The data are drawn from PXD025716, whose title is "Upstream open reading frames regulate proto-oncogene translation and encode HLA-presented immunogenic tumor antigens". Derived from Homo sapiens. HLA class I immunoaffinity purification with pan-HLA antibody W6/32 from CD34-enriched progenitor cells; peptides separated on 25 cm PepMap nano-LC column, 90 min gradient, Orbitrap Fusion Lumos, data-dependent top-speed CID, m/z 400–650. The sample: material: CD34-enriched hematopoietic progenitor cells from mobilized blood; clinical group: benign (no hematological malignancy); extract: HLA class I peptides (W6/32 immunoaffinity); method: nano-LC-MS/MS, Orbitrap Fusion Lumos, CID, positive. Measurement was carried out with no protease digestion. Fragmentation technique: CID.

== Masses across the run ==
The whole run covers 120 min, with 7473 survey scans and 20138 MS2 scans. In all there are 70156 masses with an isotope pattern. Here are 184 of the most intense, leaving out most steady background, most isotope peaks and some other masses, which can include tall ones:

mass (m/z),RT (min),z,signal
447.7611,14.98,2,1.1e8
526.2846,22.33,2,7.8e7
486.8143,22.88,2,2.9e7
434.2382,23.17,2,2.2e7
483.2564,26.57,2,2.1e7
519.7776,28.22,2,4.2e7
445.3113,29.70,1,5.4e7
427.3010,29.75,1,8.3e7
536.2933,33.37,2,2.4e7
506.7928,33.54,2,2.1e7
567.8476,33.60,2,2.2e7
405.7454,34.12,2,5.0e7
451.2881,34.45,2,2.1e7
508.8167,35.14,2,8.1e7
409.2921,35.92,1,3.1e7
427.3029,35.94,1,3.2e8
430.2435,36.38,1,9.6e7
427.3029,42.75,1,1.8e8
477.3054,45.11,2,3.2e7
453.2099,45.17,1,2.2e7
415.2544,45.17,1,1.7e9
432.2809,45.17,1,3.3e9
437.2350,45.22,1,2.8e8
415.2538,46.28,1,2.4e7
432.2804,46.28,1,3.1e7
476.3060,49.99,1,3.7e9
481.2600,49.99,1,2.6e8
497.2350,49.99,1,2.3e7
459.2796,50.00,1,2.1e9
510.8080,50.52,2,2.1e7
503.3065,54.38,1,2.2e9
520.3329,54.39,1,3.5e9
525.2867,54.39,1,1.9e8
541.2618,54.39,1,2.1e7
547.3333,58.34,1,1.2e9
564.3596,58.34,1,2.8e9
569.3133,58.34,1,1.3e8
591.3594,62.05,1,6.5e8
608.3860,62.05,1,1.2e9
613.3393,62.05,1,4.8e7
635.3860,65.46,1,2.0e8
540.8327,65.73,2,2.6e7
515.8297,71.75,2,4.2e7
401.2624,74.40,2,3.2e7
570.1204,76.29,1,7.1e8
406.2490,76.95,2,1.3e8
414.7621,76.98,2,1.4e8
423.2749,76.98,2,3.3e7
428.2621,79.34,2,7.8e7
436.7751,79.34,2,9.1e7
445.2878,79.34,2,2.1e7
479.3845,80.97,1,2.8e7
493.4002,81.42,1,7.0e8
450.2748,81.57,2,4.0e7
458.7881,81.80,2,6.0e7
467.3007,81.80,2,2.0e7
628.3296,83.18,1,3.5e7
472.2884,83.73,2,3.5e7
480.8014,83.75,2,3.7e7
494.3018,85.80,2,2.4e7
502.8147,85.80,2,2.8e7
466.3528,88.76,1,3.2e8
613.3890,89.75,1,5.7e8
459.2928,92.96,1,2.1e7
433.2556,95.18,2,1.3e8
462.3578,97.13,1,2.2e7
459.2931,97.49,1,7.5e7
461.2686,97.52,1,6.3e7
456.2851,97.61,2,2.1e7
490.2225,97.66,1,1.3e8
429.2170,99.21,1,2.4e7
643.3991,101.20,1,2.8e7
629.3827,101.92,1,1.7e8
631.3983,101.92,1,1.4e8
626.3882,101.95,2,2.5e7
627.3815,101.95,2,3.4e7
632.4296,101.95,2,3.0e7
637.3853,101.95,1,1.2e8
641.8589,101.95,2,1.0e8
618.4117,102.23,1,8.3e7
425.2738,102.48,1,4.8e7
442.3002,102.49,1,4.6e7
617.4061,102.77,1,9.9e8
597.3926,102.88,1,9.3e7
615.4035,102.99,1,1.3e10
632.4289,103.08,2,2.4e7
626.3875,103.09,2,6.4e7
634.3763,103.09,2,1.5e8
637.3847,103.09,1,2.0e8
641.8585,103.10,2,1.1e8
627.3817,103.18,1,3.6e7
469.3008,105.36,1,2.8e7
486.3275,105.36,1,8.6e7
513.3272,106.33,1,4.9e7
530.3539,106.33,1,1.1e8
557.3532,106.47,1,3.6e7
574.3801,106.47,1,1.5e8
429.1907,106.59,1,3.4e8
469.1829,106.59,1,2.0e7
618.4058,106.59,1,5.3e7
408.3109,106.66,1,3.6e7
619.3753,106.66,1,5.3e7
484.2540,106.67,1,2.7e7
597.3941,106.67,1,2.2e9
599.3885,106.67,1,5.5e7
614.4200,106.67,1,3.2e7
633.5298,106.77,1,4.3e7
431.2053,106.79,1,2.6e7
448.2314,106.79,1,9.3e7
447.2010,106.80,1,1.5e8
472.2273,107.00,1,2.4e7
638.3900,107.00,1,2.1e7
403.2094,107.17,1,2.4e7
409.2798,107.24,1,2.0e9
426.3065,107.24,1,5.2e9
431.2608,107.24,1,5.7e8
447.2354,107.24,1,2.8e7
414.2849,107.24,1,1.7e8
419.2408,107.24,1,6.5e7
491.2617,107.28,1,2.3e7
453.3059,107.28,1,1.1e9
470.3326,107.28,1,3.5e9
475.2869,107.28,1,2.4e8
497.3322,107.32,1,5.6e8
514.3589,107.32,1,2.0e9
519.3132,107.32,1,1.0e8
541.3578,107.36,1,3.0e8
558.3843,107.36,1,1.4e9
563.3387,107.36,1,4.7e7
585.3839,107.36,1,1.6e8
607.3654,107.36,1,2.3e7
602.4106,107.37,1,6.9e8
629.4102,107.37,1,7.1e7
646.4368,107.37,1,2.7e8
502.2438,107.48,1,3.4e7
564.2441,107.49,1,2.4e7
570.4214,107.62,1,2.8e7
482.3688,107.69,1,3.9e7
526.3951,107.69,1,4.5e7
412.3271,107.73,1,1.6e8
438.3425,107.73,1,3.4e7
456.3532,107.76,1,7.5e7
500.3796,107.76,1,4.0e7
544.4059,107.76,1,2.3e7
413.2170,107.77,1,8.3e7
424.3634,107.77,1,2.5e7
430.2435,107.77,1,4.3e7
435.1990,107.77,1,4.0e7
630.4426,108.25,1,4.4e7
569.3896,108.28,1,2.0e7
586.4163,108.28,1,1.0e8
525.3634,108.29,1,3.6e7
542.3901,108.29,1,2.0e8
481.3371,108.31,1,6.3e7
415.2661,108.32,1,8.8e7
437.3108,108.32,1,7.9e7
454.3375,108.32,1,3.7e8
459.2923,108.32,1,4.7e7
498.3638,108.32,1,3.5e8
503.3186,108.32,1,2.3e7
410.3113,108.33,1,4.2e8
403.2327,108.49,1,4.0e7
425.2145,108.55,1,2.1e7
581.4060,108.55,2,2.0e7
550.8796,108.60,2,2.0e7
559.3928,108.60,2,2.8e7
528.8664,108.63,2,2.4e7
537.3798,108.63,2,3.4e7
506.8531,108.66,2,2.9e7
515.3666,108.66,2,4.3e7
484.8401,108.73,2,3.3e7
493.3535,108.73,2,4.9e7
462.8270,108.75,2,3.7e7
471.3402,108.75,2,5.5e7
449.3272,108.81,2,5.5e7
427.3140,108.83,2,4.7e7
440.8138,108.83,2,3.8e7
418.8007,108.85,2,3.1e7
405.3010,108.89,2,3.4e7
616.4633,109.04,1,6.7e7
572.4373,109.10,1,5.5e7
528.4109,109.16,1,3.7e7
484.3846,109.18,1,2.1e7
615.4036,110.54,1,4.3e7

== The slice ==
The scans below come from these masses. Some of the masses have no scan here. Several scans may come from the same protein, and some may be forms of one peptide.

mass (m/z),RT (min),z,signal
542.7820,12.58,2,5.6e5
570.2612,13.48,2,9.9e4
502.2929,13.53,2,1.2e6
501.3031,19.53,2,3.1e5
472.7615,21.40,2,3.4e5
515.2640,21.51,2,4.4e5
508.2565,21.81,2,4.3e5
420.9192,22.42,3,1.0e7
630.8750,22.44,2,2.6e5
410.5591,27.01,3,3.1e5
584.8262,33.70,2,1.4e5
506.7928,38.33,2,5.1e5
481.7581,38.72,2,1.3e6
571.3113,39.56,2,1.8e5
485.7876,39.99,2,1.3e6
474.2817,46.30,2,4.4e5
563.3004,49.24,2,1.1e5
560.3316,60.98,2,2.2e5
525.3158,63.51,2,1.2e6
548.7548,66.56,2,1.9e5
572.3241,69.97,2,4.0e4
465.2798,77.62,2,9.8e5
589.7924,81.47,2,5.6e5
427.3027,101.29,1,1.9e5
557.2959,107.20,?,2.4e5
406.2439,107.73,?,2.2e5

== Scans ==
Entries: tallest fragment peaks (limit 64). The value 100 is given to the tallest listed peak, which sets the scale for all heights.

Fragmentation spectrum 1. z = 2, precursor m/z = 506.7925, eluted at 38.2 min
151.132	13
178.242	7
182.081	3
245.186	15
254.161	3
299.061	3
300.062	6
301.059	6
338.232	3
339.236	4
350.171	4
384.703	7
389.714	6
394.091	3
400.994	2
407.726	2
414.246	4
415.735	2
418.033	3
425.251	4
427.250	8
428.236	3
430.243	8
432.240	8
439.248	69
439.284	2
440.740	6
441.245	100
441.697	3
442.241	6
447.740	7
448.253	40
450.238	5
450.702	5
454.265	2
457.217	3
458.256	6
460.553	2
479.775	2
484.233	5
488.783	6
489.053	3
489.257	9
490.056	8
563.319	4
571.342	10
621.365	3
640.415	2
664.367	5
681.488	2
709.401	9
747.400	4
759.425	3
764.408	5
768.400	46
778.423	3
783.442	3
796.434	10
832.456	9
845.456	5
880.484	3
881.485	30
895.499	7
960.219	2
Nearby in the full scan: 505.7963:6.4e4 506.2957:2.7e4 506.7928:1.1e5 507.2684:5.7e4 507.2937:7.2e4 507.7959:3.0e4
Best candidate: RPSTPGLSVV, probability 95%
Source protein: GTPase-activating protein and VPS9 domain-containing protein 1 (GAPVD1, Q14C86)
Annotation: 571.342: y6, 759.425: y8 +ST, 254.161: b2 +RP, 442.241: b4 +ST, 709.401: b7 +PGL, 796.434: b8 +S, 895.499: b9 +V, 448.253: b9++, 778.423: b8-H2O, 389.714: b8-H2O++, 439.248: b9-H2O++, 414.246: a4, 454.265: int PGLSV

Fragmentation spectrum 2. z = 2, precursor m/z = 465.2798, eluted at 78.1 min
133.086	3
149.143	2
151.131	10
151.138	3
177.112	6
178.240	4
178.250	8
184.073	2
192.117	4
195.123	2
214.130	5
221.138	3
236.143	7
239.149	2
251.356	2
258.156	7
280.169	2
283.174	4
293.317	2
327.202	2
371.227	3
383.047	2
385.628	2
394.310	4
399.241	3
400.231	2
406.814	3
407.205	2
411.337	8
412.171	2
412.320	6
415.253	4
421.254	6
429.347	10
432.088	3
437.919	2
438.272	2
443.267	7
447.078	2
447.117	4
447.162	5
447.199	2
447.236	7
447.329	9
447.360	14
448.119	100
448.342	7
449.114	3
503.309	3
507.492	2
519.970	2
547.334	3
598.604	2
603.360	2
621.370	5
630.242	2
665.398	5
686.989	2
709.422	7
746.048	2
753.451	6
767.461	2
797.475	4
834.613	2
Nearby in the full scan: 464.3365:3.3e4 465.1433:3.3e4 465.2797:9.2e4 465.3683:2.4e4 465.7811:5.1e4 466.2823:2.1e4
Best candidate: unknown

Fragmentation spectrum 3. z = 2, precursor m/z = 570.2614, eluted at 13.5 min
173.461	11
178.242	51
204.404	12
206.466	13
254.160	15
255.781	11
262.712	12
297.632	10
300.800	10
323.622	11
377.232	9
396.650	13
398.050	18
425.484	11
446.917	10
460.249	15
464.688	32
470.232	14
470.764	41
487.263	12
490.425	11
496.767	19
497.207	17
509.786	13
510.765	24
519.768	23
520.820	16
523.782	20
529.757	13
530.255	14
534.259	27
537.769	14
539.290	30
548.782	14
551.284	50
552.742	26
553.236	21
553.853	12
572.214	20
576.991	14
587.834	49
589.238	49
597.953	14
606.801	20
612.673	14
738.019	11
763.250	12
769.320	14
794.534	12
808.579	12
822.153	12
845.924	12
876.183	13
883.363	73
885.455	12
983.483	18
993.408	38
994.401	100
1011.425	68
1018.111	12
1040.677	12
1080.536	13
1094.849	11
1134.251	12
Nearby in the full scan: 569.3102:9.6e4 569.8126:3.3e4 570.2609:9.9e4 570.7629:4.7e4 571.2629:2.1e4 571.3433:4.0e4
Best candidate: KQNCDQFEK, probability 99%
Source protein: Albumin (ALB, P02769, Bos taurus), a common contaminant
Annotation: 551.284: y4, 769.320: y6 +CD, 883.363: y7 +N, 1011.425: y8 +Q, 589.238: b5, 993.408: b8 +QFE, 497.207: b8++, 534.259: y4-NH3, 994.401: y8-NH3, 572.214: b5-NH3

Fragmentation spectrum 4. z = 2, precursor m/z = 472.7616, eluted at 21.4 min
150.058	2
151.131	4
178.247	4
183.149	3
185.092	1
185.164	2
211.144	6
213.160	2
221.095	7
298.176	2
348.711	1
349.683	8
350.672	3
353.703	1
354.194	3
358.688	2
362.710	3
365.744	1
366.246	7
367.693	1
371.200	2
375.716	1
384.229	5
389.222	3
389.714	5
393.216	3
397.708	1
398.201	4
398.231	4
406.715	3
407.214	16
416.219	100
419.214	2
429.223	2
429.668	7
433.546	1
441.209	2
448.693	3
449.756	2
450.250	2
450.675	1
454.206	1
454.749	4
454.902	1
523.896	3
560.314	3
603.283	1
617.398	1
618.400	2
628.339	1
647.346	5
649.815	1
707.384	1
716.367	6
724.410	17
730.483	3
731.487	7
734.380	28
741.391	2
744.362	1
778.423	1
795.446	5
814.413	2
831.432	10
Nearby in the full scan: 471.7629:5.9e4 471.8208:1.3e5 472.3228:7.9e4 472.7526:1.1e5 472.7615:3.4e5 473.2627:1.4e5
Best candidate: IPSSSRNAI, probability 99%
Source protein: Nuclear envelope pore membrane protein POM 121 (POM121, Q96HA1) (or a close relative)
Annotation: 560.314: y5, 647.346: y6 +S, 734.380: y7 +S, 367.693: y7++, 831.432: y8 +P, 416.219: y8++, 211.144: b2 +IP, 298.176: b3 +S, 628.339: b6 +SSR, 407.214: b8++ +NA, 716.367: y7-H2O, 358.688: y7-H2O++, 814.413: y8-NH3, 183.149: a2, 185.092: int PS, 429.223: int SRNA

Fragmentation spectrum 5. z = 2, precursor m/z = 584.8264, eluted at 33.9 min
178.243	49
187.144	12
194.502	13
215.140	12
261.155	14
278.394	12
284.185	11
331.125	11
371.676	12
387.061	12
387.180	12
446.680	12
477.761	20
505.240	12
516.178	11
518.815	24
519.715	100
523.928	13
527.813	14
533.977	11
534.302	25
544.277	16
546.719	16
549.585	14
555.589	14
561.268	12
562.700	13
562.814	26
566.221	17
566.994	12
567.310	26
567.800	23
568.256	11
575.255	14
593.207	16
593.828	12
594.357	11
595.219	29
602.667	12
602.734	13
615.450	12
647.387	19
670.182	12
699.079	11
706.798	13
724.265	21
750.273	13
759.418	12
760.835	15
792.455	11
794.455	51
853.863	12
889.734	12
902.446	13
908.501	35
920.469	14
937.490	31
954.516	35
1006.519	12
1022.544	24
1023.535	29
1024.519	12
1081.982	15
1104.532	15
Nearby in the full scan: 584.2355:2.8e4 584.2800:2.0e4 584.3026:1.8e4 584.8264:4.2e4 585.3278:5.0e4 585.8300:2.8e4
Best candidate: TLYRIFNNK, probability 99%
Source protein: Exosome complex component RRP42 (EXOSC7, Q15024)
Annotation: 261.155: y2 +NK, 954.516: y7, 477.761: y7++, 215.140: b2 +TL, 534.302: b4 +YR, 647.387: b5 +I, 794.455: b6 +F, 908.501: b7 +N, 1022.544: b8 +N, 505.240: y4-NH3, 937.490: y7-NH3, 187.144: a2

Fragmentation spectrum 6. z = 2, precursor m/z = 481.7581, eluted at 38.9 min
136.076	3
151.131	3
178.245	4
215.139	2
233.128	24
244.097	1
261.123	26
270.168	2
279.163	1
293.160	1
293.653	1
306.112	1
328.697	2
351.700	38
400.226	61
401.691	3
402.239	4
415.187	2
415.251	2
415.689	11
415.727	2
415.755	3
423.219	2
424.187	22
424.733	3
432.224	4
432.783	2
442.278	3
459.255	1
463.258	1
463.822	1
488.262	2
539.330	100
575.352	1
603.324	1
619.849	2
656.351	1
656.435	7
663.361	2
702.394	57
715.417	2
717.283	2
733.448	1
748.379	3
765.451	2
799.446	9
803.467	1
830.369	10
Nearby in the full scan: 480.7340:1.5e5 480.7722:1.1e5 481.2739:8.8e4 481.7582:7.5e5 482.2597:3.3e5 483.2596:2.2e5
Best candidate: YPYPRAPV, probability 99%
Source protein: Heterogeneous nuclear ribonucleoprotein U (HNRNPU, Q00839)
Annotation: 215.139: y2 +PV, 442.278: y4 +RA, 539.330: y5 +P, 270.168: y5++, 702.394: y6 +Y, 351.700: y6++, 799.446: y7 +P, 400.226: y7++, 261.123: b2 +YP, 424.187: b3 +Y, 748.379: b6 +PRA, 423.219: b7++ +P, 233.128: a2, 488.262: int YPRA, 136.076: Y immonium

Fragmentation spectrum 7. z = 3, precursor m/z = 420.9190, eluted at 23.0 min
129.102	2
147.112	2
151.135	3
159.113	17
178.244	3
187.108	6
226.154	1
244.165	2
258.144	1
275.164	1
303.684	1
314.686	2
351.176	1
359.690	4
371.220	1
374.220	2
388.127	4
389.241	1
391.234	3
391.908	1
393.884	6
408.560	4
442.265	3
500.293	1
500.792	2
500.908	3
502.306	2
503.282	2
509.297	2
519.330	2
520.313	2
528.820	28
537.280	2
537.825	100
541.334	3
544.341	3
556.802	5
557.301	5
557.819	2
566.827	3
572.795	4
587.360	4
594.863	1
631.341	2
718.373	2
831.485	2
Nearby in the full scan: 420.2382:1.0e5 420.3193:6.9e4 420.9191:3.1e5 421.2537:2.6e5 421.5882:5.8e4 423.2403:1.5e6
Best candidate: SVARLSQKFPK, probability 99%
Source protein: Albumin (ALB, P02769, Bos taurus), a common contaminant
Annotation: 147.112: y1 +K, 244.165: y2 +P, 391.234: y3 +F, 519.330: y4 +K, 502.306: y8++, 537.825: y9++ +A, 587.360: y10++ +V, 391.908: y10+++, 187.108: b2 +SV, 258.144: b3 +A, 509.297: b9++, 557.819: b10++ +P, 129.102: y1-H2O, 226.154: y2-H2O, 528.820: y9-H2O++, 500.293: b9-H2O++, 159.113: a2

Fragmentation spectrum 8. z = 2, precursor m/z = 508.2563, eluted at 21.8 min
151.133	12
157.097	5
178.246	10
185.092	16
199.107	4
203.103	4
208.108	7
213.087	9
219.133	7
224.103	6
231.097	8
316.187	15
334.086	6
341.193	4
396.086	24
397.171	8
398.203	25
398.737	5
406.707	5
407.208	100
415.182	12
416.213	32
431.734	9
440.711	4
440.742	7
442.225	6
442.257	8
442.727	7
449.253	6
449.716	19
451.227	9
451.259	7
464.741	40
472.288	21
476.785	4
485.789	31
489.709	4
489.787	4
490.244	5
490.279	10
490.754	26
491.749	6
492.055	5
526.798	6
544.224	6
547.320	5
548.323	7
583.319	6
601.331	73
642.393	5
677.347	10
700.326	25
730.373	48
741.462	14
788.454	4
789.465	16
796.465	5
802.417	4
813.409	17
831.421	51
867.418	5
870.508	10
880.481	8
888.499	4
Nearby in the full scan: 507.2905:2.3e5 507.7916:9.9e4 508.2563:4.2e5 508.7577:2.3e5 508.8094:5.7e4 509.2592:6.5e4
Best candidate: SPTEERPTV, probability 99%
Source protein: Lysine-specific demethylase 3B (KDM3B, Q7LBC6)
Annotation: 219.133: y2 +TV, 316.187: y3 +P, 472.288: y4 +R, 601.331: y5 +E, 730.373: y6 +E, 831.421: y7 +T, 416.213: y7++, 464.741: y8++ +P, 185.092: b2 +SP, 415.182: b4 +TE, 544.224: b5 +E, 700.326: b6 +R, 449.716: b8++ +PT, 583.319: y5-H2O, 813.409: y7-H2O, 407.208: y7-H2O++, 397.171: b4-H2O, 440.711: b8-H2O++, 157.097: a2, 199.107: int PT, 203.103: int TE-CO, 213.087: int TE-H2O, 231.097: int TE

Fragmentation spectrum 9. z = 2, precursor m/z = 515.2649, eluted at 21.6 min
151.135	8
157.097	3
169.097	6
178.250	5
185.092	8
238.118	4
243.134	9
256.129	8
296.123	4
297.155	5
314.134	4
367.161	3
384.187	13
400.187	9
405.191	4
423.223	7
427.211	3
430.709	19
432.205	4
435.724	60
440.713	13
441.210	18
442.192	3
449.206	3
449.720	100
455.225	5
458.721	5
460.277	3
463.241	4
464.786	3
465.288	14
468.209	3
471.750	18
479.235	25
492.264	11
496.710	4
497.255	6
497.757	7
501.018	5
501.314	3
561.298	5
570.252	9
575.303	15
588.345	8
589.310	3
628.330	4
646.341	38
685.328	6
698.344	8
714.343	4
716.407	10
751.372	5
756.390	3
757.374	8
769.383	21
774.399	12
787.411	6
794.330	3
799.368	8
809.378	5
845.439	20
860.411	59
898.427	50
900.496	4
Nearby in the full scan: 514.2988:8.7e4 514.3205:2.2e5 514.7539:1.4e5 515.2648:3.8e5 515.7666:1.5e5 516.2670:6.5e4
Best candidate: SPAQADKAEL, probability 99%
Source protein: Methionine-R-sulfoxide reductase B3 (MSRB3, Q8IXL7)
Annotation: 460.277: y4, 575.303: y5 +D, 646.341: y6 +A, 774.399: y7 +Q, 845.439: y8 +A, 423.223: y8++, 471.750: y9++ +P, 185.092: b2 +SP, 256.129: b3 +A, 384.187: b4 +Q, 455.225: b5 +A, 570.252: b6 +D, 698.344: b7 +K, 769.383: b8 +A, 898.427: b9 +E, 449.720: b9++, 243.134: y2-H2O, 628.330: y6-H2O, 756.390: y7-H2O, 757.374: y7-NH3, 238.118: b3-H2O, 367.161: b4-NH3, 751.372: b8-H2O, 440.713: b9-H2O++, 157.097: a2, 169.097: int PA, 297.155: int PAQ

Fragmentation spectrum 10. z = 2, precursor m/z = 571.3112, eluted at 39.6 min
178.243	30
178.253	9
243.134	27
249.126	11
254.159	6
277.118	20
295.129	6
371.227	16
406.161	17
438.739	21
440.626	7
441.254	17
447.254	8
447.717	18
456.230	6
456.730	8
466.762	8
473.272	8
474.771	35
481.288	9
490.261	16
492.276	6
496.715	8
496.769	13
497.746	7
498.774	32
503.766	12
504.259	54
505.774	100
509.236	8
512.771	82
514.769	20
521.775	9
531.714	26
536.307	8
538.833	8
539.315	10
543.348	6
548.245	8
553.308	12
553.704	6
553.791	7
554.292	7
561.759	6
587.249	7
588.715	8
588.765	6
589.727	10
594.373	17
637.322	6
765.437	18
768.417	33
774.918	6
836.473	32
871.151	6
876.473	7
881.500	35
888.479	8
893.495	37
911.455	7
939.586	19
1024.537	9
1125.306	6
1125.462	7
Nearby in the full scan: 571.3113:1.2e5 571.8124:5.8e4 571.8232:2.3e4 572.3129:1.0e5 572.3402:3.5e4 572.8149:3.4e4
Best candidate: LPRNIGNAGMV, probability 99%
Source protein: Inositol 1,4,5-triphosphate receptor associated 2 (IRAG2, Q12912)
Annotation: 249.126: y2 +MV, 548.245: y6, 514.769: y10++, 481.288: b4, 594.373: b5 +I, 765.437: b7 +GN, 836.473: b8 +A, 893.495: b9 +G, 447.254: b9++, 1024.537: b10 +M, 512.771: b10++, 876.473: b9-NH3, 438.739: b9-NH3++, 503.766: b10-H2O++, 504.259: b10-NH3++, 441.254: int RNIG

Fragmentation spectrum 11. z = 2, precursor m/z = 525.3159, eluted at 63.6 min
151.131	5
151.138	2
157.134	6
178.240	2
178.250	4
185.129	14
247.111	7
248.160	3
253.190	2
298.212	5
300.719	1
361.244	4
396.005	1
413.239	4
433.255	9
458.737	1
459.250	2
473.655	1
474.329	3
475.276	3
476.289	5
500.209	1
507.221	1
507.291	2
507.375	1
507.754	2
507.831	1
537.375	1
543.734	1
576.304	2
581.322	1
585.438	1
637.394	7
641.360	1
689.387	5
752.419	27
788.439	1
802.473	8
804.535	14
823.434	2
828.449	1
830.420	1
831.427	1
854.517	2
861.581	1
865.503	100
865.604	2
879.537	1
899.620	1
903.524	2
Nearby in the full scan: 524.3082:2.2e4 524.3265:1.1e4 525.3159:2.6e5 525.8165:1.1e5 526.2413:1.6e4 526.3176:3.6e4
Best candidate: AILDYLITK, probability 99%
Source protein: Endoribonuclease Dicer (DICER1, Q9UPY3)
Annotation: 248.160: y2 +TK, 361.244: y3 +I, 474.329: y4 +L, 637.394: y5 +Y, 752.419: y6 +D, 865.503: y7 +L, 433.255: y7++, 185.129: b2 +AI, 298.212: b3 +L, 413.239: b4 +D, 576.304: b5 +Y, 689.387: b6 +L, 802.473: b7 +I, 903.524: b8 +T, 157.134: a2

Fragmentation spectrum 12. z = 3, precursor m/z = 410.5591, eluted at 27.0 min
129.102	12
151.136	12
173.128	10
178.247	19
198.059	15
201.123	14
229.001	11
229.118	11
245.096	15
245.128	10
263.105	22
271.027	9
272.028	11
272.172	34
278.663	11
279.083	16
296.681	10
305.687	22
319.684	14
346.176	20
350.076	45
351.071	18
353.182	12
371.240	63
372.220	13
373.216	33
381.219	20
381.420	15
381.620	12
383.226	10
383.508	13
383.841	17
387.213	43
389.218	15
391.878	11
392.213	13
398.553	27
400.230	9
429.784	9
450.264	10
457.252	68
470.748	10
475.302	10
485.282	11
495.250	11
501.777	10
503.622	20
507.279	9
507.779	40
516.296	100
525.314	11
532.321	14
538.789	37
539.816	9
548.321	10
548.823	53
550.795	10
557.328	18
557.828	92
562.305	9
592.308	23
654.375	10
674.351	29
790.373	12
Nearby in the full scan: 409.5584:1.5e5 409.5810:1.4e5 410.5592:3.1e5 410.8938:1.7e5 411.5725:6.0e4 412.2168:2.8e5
Best candidate: KLYGPDVGQPR, probability 90%
Source protein: Heparanase (HPSE, Q9Y251)
Annotation: 272.172: y2 +PR, 400.230: y3 +Q, 457.252: y4 +G, 278.663: y5++ +V, 674.351: b6, 387.213: b7++ +V, 470.748: b9-H2O++

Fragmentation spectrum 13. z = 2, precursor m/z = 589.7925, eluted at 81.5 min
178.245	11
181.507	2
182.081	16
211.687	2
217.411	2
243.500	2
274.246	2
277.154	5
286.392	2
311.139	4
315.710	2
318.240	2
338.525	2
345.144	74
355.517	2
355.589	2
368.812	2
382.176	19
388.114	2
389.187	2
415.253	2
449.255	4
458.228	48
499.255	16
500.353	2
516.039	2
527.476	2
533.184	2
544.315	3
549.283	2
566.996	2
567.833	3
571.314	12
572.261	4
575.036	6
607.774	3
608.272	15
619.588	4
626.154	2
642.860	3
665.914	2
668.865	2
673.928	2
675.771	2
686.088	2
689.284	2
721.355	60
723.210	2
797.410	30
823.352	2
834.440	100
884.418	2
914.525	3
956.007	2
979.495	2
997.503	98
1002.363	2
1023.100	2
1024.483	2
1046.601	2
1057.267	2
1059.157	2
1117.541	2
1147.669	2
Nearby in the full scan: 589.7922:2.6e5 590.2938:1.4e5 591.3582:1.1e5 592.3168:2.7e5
Best candidate: FYAPELLYY, probability 99%
Source protein: Albumin (ALB, P02769, Bos taurus), a common contaminant
Annotation: 182.081: y1 +Y, 345.144: y2 +Y, 458.228: y3 +L, 571.314: y4 +L, 797.410: y6 +PE, 311.139: b2 +FY, 382.176: b3 +A, 608.272: b5 +PE, 721.355: b6 +L, 834.440: b7 +L, 997.503: b8 +Y, 979.495: b8-H2O, 277.154: int LY

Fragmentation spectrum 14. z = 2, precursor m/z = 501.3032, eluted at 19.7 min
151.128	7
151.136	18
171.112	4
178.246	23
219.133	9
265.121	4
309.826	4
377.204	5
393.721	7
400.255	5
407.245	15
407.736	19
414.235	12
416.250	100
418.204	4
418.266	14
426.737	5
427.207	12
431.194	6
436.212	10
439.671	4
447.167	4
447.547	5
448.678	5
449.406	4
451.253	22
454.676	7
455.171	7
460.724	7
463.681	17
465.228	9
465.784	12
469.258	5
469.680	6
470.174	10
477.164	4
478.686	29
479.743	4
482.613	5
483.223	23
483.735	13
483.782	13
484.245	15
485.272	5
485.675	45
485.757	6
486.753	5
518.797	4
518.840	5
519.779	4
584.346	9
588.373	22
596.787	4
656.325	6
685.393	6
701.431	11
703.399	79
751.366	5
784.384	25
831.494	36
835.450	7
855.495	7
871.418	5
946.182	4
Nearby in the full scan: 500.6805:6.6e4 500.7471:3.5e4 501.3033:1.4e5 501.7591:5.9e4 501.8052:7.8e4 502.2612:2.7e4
Best candidate: AVKDAVGTLK, probability 99%
Source protein: Lysine-specific demethylase 3B (KDM3B, Q7LBC6)
Annotation: 418.266: y4, 588.373: y6 +AV, 703.399: y7 +D, 831.494: y8 +K, 416.250: y8++, 465.784: y9++ +V, 171.112: b2 +AV, 414.235: b4 +KD, 485.272: b5 +A, 584.346: b6 +V, 855.495: b9 +GTL, 400.255: y4-H2O, 685.393: y7-H2O, 407.245: y8-H2O++, 407.736: y8-NH3++

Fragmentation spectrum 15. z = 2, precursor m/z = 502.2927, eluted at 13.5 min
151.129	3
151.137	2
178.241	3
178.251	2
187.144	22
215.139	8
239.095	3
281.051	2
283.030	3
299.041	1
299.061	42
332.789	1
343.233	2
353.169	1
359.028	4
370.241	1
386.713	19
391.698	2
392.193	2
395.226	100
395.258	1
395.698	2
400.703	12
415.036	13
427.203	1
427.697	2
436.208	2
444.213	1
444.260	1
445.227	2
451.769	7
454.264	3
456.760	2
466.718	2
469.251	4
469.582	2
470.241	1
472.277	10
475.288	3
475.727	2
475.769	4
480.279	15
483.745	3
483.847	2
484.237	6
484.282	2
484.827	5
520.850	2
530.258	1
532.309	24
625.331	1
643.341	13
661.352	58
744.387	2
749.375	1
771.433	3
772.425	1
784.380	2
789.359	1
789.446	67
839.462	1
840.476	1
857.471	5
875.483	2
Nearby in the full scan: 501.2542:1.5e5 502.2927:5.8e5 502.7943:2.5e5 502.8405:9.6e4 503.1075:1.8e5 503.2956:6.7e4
Best candidate: TIKEGSQLK, probability 99%
Source protein: NHP2-like protein 1 (SNU13, P55769)
Annotation: 475.288: y4, 532.309: y5 +G, 661.352: y6 +E, 789.446: y7 +K, 395.226: y7++, 451.769: y8++ +I, 215.139: b2 +TI, 343.233: b3 +K, 472.277: b4 +E, 744.387: b7 +GSQ, 857.471: b8 +L, 643.341: y6-H2O, 771.433: y7-H2O, 772.425: y7-NH3, 386.713: y7-NH3++, 454.264: b4-H2O, 839.462: b8-H2O, 187.144: a2

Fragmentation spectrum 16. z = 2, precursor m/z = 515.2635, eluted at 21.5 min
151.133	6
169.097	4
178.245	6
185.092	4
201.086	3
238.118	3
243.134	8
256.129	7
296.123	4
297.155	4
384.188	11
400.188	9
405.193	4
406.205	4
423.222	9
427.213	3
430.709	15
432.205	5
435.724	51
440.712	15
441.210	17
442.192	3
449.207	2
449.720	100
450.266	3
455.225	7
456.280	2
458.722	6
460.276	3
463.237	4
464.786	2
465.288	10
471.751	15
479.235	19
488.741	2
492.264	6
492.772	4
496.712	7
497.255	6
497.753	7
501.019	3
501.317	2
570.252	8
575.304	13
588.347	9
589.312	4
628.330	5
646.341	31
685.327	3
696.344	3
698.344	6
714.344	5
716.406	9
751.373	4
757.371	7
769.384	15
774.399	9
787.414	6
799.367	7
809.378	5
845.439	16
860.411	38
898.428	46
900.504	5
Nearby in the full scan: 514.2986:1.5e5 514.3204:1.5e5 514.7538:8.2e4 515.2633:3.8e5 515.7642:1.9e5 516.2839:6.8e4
Same precursor as scan 9 and at about the same time. Shared peaks include that scan's b9++, y4, y5, y6, y7, y8, y8++ and y9++.
Best candidate: SPAQADKAEL, probability 99%
Source protein: Methionine-R-sulfoxide reductase B3 (MSRB3, Q8IXL7)
Annotation: 460.276: y4, 575.304: y5 +D, 646.341: y6 +A, 774.399: y7 +Q, 845.439: y8 +A, 423.222: y8++, 471.751: y9++ +P, 185.092: b2 +SP, 256.129: b3 +A, 384.188: b4 +Q, 455.225: b5 +A, 570.252: b6 +D, 698.344: b7 +K, 769.384: b8 +A, 898.428: b9 +E, 449.720: b9++, 243.134: y2-H2O, 628.330: y6-H2O, 757.371: y7-NH3, 463.237: y9-NH3++, 238.118: b3-H2O, 751.373: b8-H2O, 440.712: b9-H2O++, 169.097: int PA, 201.086: int AE, 297.155: int PAQ, 441.210: b9-H2O++ isotope

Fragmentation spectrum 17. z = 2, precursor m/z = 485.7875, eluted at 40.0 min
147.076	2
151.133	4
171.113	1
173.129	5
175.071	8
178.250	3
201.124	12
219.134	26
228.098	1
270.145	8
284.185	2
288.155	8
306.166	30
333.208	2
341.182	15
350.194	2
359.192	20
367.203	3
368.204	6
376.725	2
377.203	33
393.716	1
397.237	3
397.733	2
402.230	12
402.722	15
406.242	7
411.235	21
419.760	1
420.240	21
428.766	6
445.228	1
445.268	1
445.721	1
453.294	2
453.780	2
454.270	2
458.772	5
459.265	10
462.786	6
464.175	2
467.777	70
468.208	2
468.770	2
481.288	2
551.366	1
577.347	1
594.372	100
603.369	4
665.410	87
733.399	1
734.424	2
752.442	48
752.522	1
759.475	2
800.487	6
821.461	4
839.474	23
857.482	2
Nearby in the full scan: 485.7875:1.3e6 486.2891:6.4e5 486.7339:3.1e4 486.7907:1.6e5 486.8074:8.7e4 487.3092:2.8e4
Best candidate: NPRLIASSL, probability 99%
Source protein: GTPase-activating protein and VPS9 domain-containing protein 1 (GAPVD1, Q14C86)
Annotation: 219.134: y2 +SL, 306.166: y3 +S, 377.203: y4 +A, 603.369: y6 +LI, 759.475: y7 +R, 428.766: y8++ +P, 368.204: b3 +NPR, 481.288: b4 +L, 594.372: b5 +I, 665.410: b6 +A, 333.208: b6++, 752.442: b7 +S, 376.725: b7++, 839.474: b8 +S, 420.240: b8++, 201.124: y2-H2O, 288.155: y3-H2O, 359.192: y4-H2O, 419.760: y8-H2O++, 350.194: b3-H2O, 577.347: b5-NH3, 734.424: b7-H2O, 821.461: b8-H2O, 411.235: b8-H2O++, 453.294: a4, 147.076: int SS-CO, 175.071: int SS, 551.366: int PRLIA

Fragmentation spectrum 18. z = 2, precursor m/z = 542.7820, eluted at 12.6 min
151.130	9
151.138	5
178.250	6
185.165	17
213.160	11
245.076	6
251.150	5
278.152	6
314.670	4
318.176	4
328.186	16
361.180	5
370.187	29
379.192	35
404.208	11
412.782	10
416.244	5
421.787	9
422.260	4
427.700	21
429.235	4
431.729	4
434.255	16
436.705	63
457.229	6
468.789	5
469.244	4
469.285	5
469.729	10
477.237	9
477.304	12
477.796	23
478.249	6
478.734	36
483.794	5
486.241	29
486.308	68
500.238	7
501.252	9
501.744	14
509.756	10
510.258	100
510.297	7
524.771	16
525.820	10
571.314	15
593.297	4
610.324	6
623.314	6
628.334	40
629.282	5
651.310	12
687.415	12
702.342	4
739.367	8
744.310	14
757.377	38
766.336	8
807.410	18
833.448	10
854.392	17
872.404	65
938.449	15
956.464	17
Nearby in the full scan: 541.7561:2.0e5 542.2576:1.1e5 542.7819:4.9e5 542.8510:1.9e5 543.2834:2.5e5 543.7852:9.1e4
Best candidate: IVDEGHRMK, probability 99%
Source protein: SWI/SNF-related matrix-associated actin-dependent regulator of chromatin subfamily A member 2 (SMARCA2, P51531) (or a close relative)
Annotation: 278.152: y2 +MK, 434.255: y3 +R, 571.314: y4 +H, 628.334: y5 +G, 314.670: y5++, 757.377: y6 +E, 379.192: y6++, 872.404: y7 +D, 436.705: y7++, 486.241: y8++ +V, 213.160: b2 +IV, 328.186: b3 +D, 457.229: b4 +E, 651.310: b6 +GH, 807.410: b7 +R, 404.208: b7++, 938.449: b8 +M, 469.729: b8++, 416.244: y3-H2O, 739.367: y6-H2O, 370.187: y6-H2O++, 854.392: y7-H2O, 427.700: y7-H2O++, 477.237: y8-H2O++, 185.165: a2, 429.235: a4, 623.314: a6, 245.076: int DE

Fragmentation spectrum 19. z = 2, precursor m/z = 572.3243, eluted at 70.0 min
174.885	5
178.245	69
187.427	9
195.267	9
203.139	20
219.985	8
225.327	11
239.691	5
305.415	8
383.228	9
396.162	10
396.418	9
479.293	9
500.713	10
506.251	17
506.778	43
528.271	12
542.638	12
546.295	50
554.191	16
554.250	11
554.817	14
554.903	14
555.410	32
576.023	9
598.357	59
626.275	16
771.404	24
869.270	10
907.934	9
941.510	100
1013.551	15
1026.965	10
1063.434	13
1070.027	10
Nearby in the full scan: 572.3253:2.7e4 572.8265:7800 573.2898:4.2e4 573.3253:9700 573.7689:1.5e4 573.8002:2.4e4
Best candidate: APITYPQGLAL, probability 90%
Source protein: Ras-related C3 botulinum toxin substrate 2 (RAC2, P15153)
Annotation: 203.139: y2 +AL, 598.357: y6, 383.228: b4, 546.295: b5 +Y, 771.404: b7 +PQ, 941.510: b9 +GL

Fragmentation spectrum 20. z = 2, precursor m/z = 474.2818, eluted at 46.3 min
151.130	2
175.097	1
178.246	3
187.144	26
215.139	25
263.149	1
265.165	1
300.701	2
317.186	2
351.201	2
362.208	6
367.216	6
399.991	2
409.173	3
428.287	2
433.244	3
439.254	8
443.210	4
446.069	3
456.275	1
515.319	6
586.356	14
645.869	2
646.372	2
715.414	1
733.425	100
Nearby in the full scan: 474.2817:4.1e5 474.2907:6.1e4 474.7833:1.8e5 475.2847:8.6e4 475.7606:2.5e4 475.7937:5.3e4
Best candidate: TLFASPLAK, probability 99%
Source protein: Nuclear envelope pore membrane protein POM 121 (POM121, Q96HA1)
Annotation: 428.287: y4, 515.319: y5 +S, 586.356: y6 +A, 733.425: y7 +F, 367.216: y7++, 215.139: b2 +TL, 362.208: b3 +F, 433.244: b4 +A, 715.414: y7-H2O, 187.144: a2

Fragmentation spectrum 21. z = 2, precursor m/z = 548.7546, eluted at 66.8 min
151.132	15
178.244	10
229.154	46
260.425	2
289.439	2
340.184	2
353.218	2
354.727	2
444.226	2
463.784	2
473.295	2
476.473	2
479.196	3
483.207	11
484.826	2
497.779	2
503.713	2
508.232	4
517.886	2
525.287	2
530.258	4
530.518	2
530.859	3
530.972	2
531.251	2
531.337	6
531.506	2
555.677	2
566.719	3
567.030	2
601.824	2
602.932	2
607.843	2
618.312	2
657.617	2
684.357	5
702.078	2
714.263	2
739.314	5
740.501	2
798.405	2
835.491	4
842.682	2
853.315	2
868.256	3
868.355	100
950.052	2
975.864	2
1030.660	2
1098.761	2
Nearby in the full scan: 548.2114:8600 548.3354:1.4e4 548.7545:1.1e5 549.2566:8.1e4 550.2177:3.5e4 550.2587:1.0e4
Best candidate: M(ox)PFSPYEPL, probability 90%
Source protein: Clusterin (CLU, P10909)
Annotation: 229.154: y2 +PL, 618.312: y5 +PYE, 479.196: b4, 739.314: b6 +PY, 868.355: b7 +E, 340.184: y3-H2O

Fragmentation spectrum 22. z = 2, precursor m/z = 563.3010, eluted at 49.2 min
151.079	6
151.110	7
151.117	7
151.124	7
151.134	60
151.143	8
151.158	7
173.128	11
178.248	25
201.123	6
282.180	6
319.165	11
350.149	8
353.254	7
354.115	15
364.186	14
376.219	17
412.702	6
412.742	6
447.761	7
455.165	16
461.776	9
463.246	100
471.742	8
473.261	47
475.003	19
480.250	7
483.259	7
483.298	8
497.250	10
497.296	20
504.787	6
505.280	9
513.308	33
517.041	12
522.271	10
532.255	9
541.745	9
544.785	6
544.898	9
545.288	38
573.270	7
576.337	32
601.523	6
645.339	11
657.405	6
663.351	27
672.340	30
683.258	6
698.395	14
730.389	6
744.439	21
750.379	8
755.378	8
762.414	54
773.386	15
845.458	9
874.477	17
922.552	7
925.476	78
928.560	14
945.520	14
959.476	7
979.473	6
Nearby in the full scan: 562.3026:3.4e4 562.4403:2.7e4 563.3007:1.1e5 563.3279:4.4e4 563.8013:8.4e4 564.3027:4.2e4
Best candidate: SLYWLSTQK, probability 99%
Source protein: TATA box-binding protein-associated factor RNA polymerase I subunit B (TAF1B, Q53T94)
Annotation: 376.219: y3 +TQK, 463.246: y4 +S, 576.337: y5 +L, 762.414: y6 +W, 925.476: y7 +Y, 201.123: b2 +SL, 364.186: b3 +Y, 663.351: b5 +WL, 750.379: b6 +S, 979.473: b8 +TQ, 532.255: b4-H2O, 645.339: b5-H2O, 173.128: a2

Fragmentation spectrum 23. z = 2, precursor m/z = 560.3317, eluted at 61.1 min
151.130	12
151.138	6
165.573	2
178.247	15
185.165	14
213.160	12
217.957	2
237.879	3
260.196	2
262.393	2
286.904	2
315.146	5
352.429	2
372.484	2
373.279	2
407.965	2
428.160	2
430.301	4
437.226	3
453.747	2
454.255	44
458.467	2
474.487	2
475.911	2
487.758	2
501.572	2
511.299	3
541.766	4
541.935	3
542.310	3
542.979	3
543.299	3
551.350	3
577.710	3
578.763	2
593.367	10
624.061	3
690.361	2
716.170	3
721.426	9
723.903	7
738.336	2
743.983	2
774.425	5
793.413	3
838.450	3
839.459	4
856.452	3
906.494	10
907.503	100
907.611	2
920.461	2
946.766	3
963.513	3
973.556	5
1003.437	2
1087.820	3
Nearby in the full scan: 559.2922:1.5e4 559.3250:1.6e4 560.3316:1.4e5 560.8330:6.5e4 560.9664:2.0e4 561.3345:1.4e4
Best candidate: VIWQYGLLK, probability 99%
Source protein: Glutathione S-transferase LANCL1 (LANCL1, O43813)
Annotation: 260.196: y2 +LK, 373.279: y3 +L, 430.301: y4 +G, 593.367: y5 +Y, 721.426: y6 +Q, 907.503: y7 +W, 454.255: y7++, 213.160: b2 +VI, 690.361: b5 +WQY, 973.556: b8 +GLL, 185.165: a2, 315.146: int WQ

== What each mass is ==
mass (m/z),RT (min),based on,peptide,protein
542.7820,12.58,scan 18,IVDEGHRMK,SMARCA2 (or a close relative)
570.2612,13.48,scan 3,KQNCDQFEK,"ALB of Bos taurus, a contaminant"
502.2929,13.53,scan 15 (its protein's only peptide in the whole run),TIKEGSQLK,SNU13 (rests on one peptide)
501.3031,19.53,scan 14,AVKDAVGTLK,KDM3B
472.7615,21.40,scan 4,IPSSSRNAI,POM121 (or a close relative)
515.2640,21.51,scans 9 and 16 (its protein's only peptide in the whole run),SPAQADKAEL,MSRB3 (rests on one peptide)
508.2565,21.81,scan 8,SPTEERPTV,KDM3B
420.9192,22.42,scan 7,SVARLSQKFPK,"ALB of Bos taurus, a contaminant"
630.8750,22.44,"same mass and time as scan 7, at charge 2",SVARLSQKFPK,"ALB of Bos taurus, a contaminant"
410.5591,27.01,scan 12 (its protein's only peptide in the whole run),KLYGPDVGQPR,HPSE (rests on one peptide)
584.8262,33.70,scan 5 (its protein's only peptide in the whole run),TLYRIFNNK,EXOSC7 (rests on one peptide)
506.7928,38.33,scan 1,RPSTPGLSVV,GAPVD1
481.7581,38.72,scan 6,YPYPRAPV,HNRNPU
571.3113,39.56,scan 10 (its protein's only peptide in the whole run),LPRNIGNAGMV,IRAG2 (rests on one peptide)
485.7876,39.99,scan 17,NPRLIASSL,GAPVD1
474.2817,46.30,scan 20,TLFASPLAK,POM121
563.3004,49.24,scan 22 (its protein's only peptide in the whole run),SLYWLSTQK,TAF1B (rests on one peptide)
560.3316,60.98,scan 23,VIWQYGLLK,LANCL1
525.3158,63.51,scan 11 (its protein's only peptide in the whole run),AILDYLITK,DICER1 (rests on one peptide)
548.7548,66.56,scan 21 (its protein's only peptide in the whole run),M(ox)PFSPYEPL,CLU (rests on one peptide)
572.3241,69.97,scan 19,APITYPQGLAL,RAC2
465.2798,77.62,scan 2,unknown,-
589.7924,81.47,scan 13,FYAPELLYY,"ALB of Bos taurus, a contaminant"
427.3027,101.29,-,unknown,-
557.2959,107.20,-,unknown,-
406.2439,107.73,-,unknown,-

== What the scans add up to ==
- Scans 1 and 17: 2 peptides of GTPase-activating protein and VPS9 domain-containing protein 1 (GAPVD1, Q14C86). These scans cover residues 106-114 and 759-768 of its 1478 residues.
- Scans 3, 7 and 13: 3 peptides of Albumin (ALB, P02769, Bos taurus), a common contaminant. These scans cover residues 172-180, 238-248 and 412-420 of its 607 residues.
- Scans 4 and 20: 2 peptides of Nuclear envelope pore membrane protein POM 121 (POM121, Q96HA1). These scans cover residues 104-112 and 405-413 of its 1249 residues. 1 of the peptides could also come from a close relative.
- Scans 8 and 14: 2 peptides of Lysine-specific demethylase 3B (KDM3B, Q7LBC6). These scans cover residues 744-752 and 1743-1752 of its 1761 residues.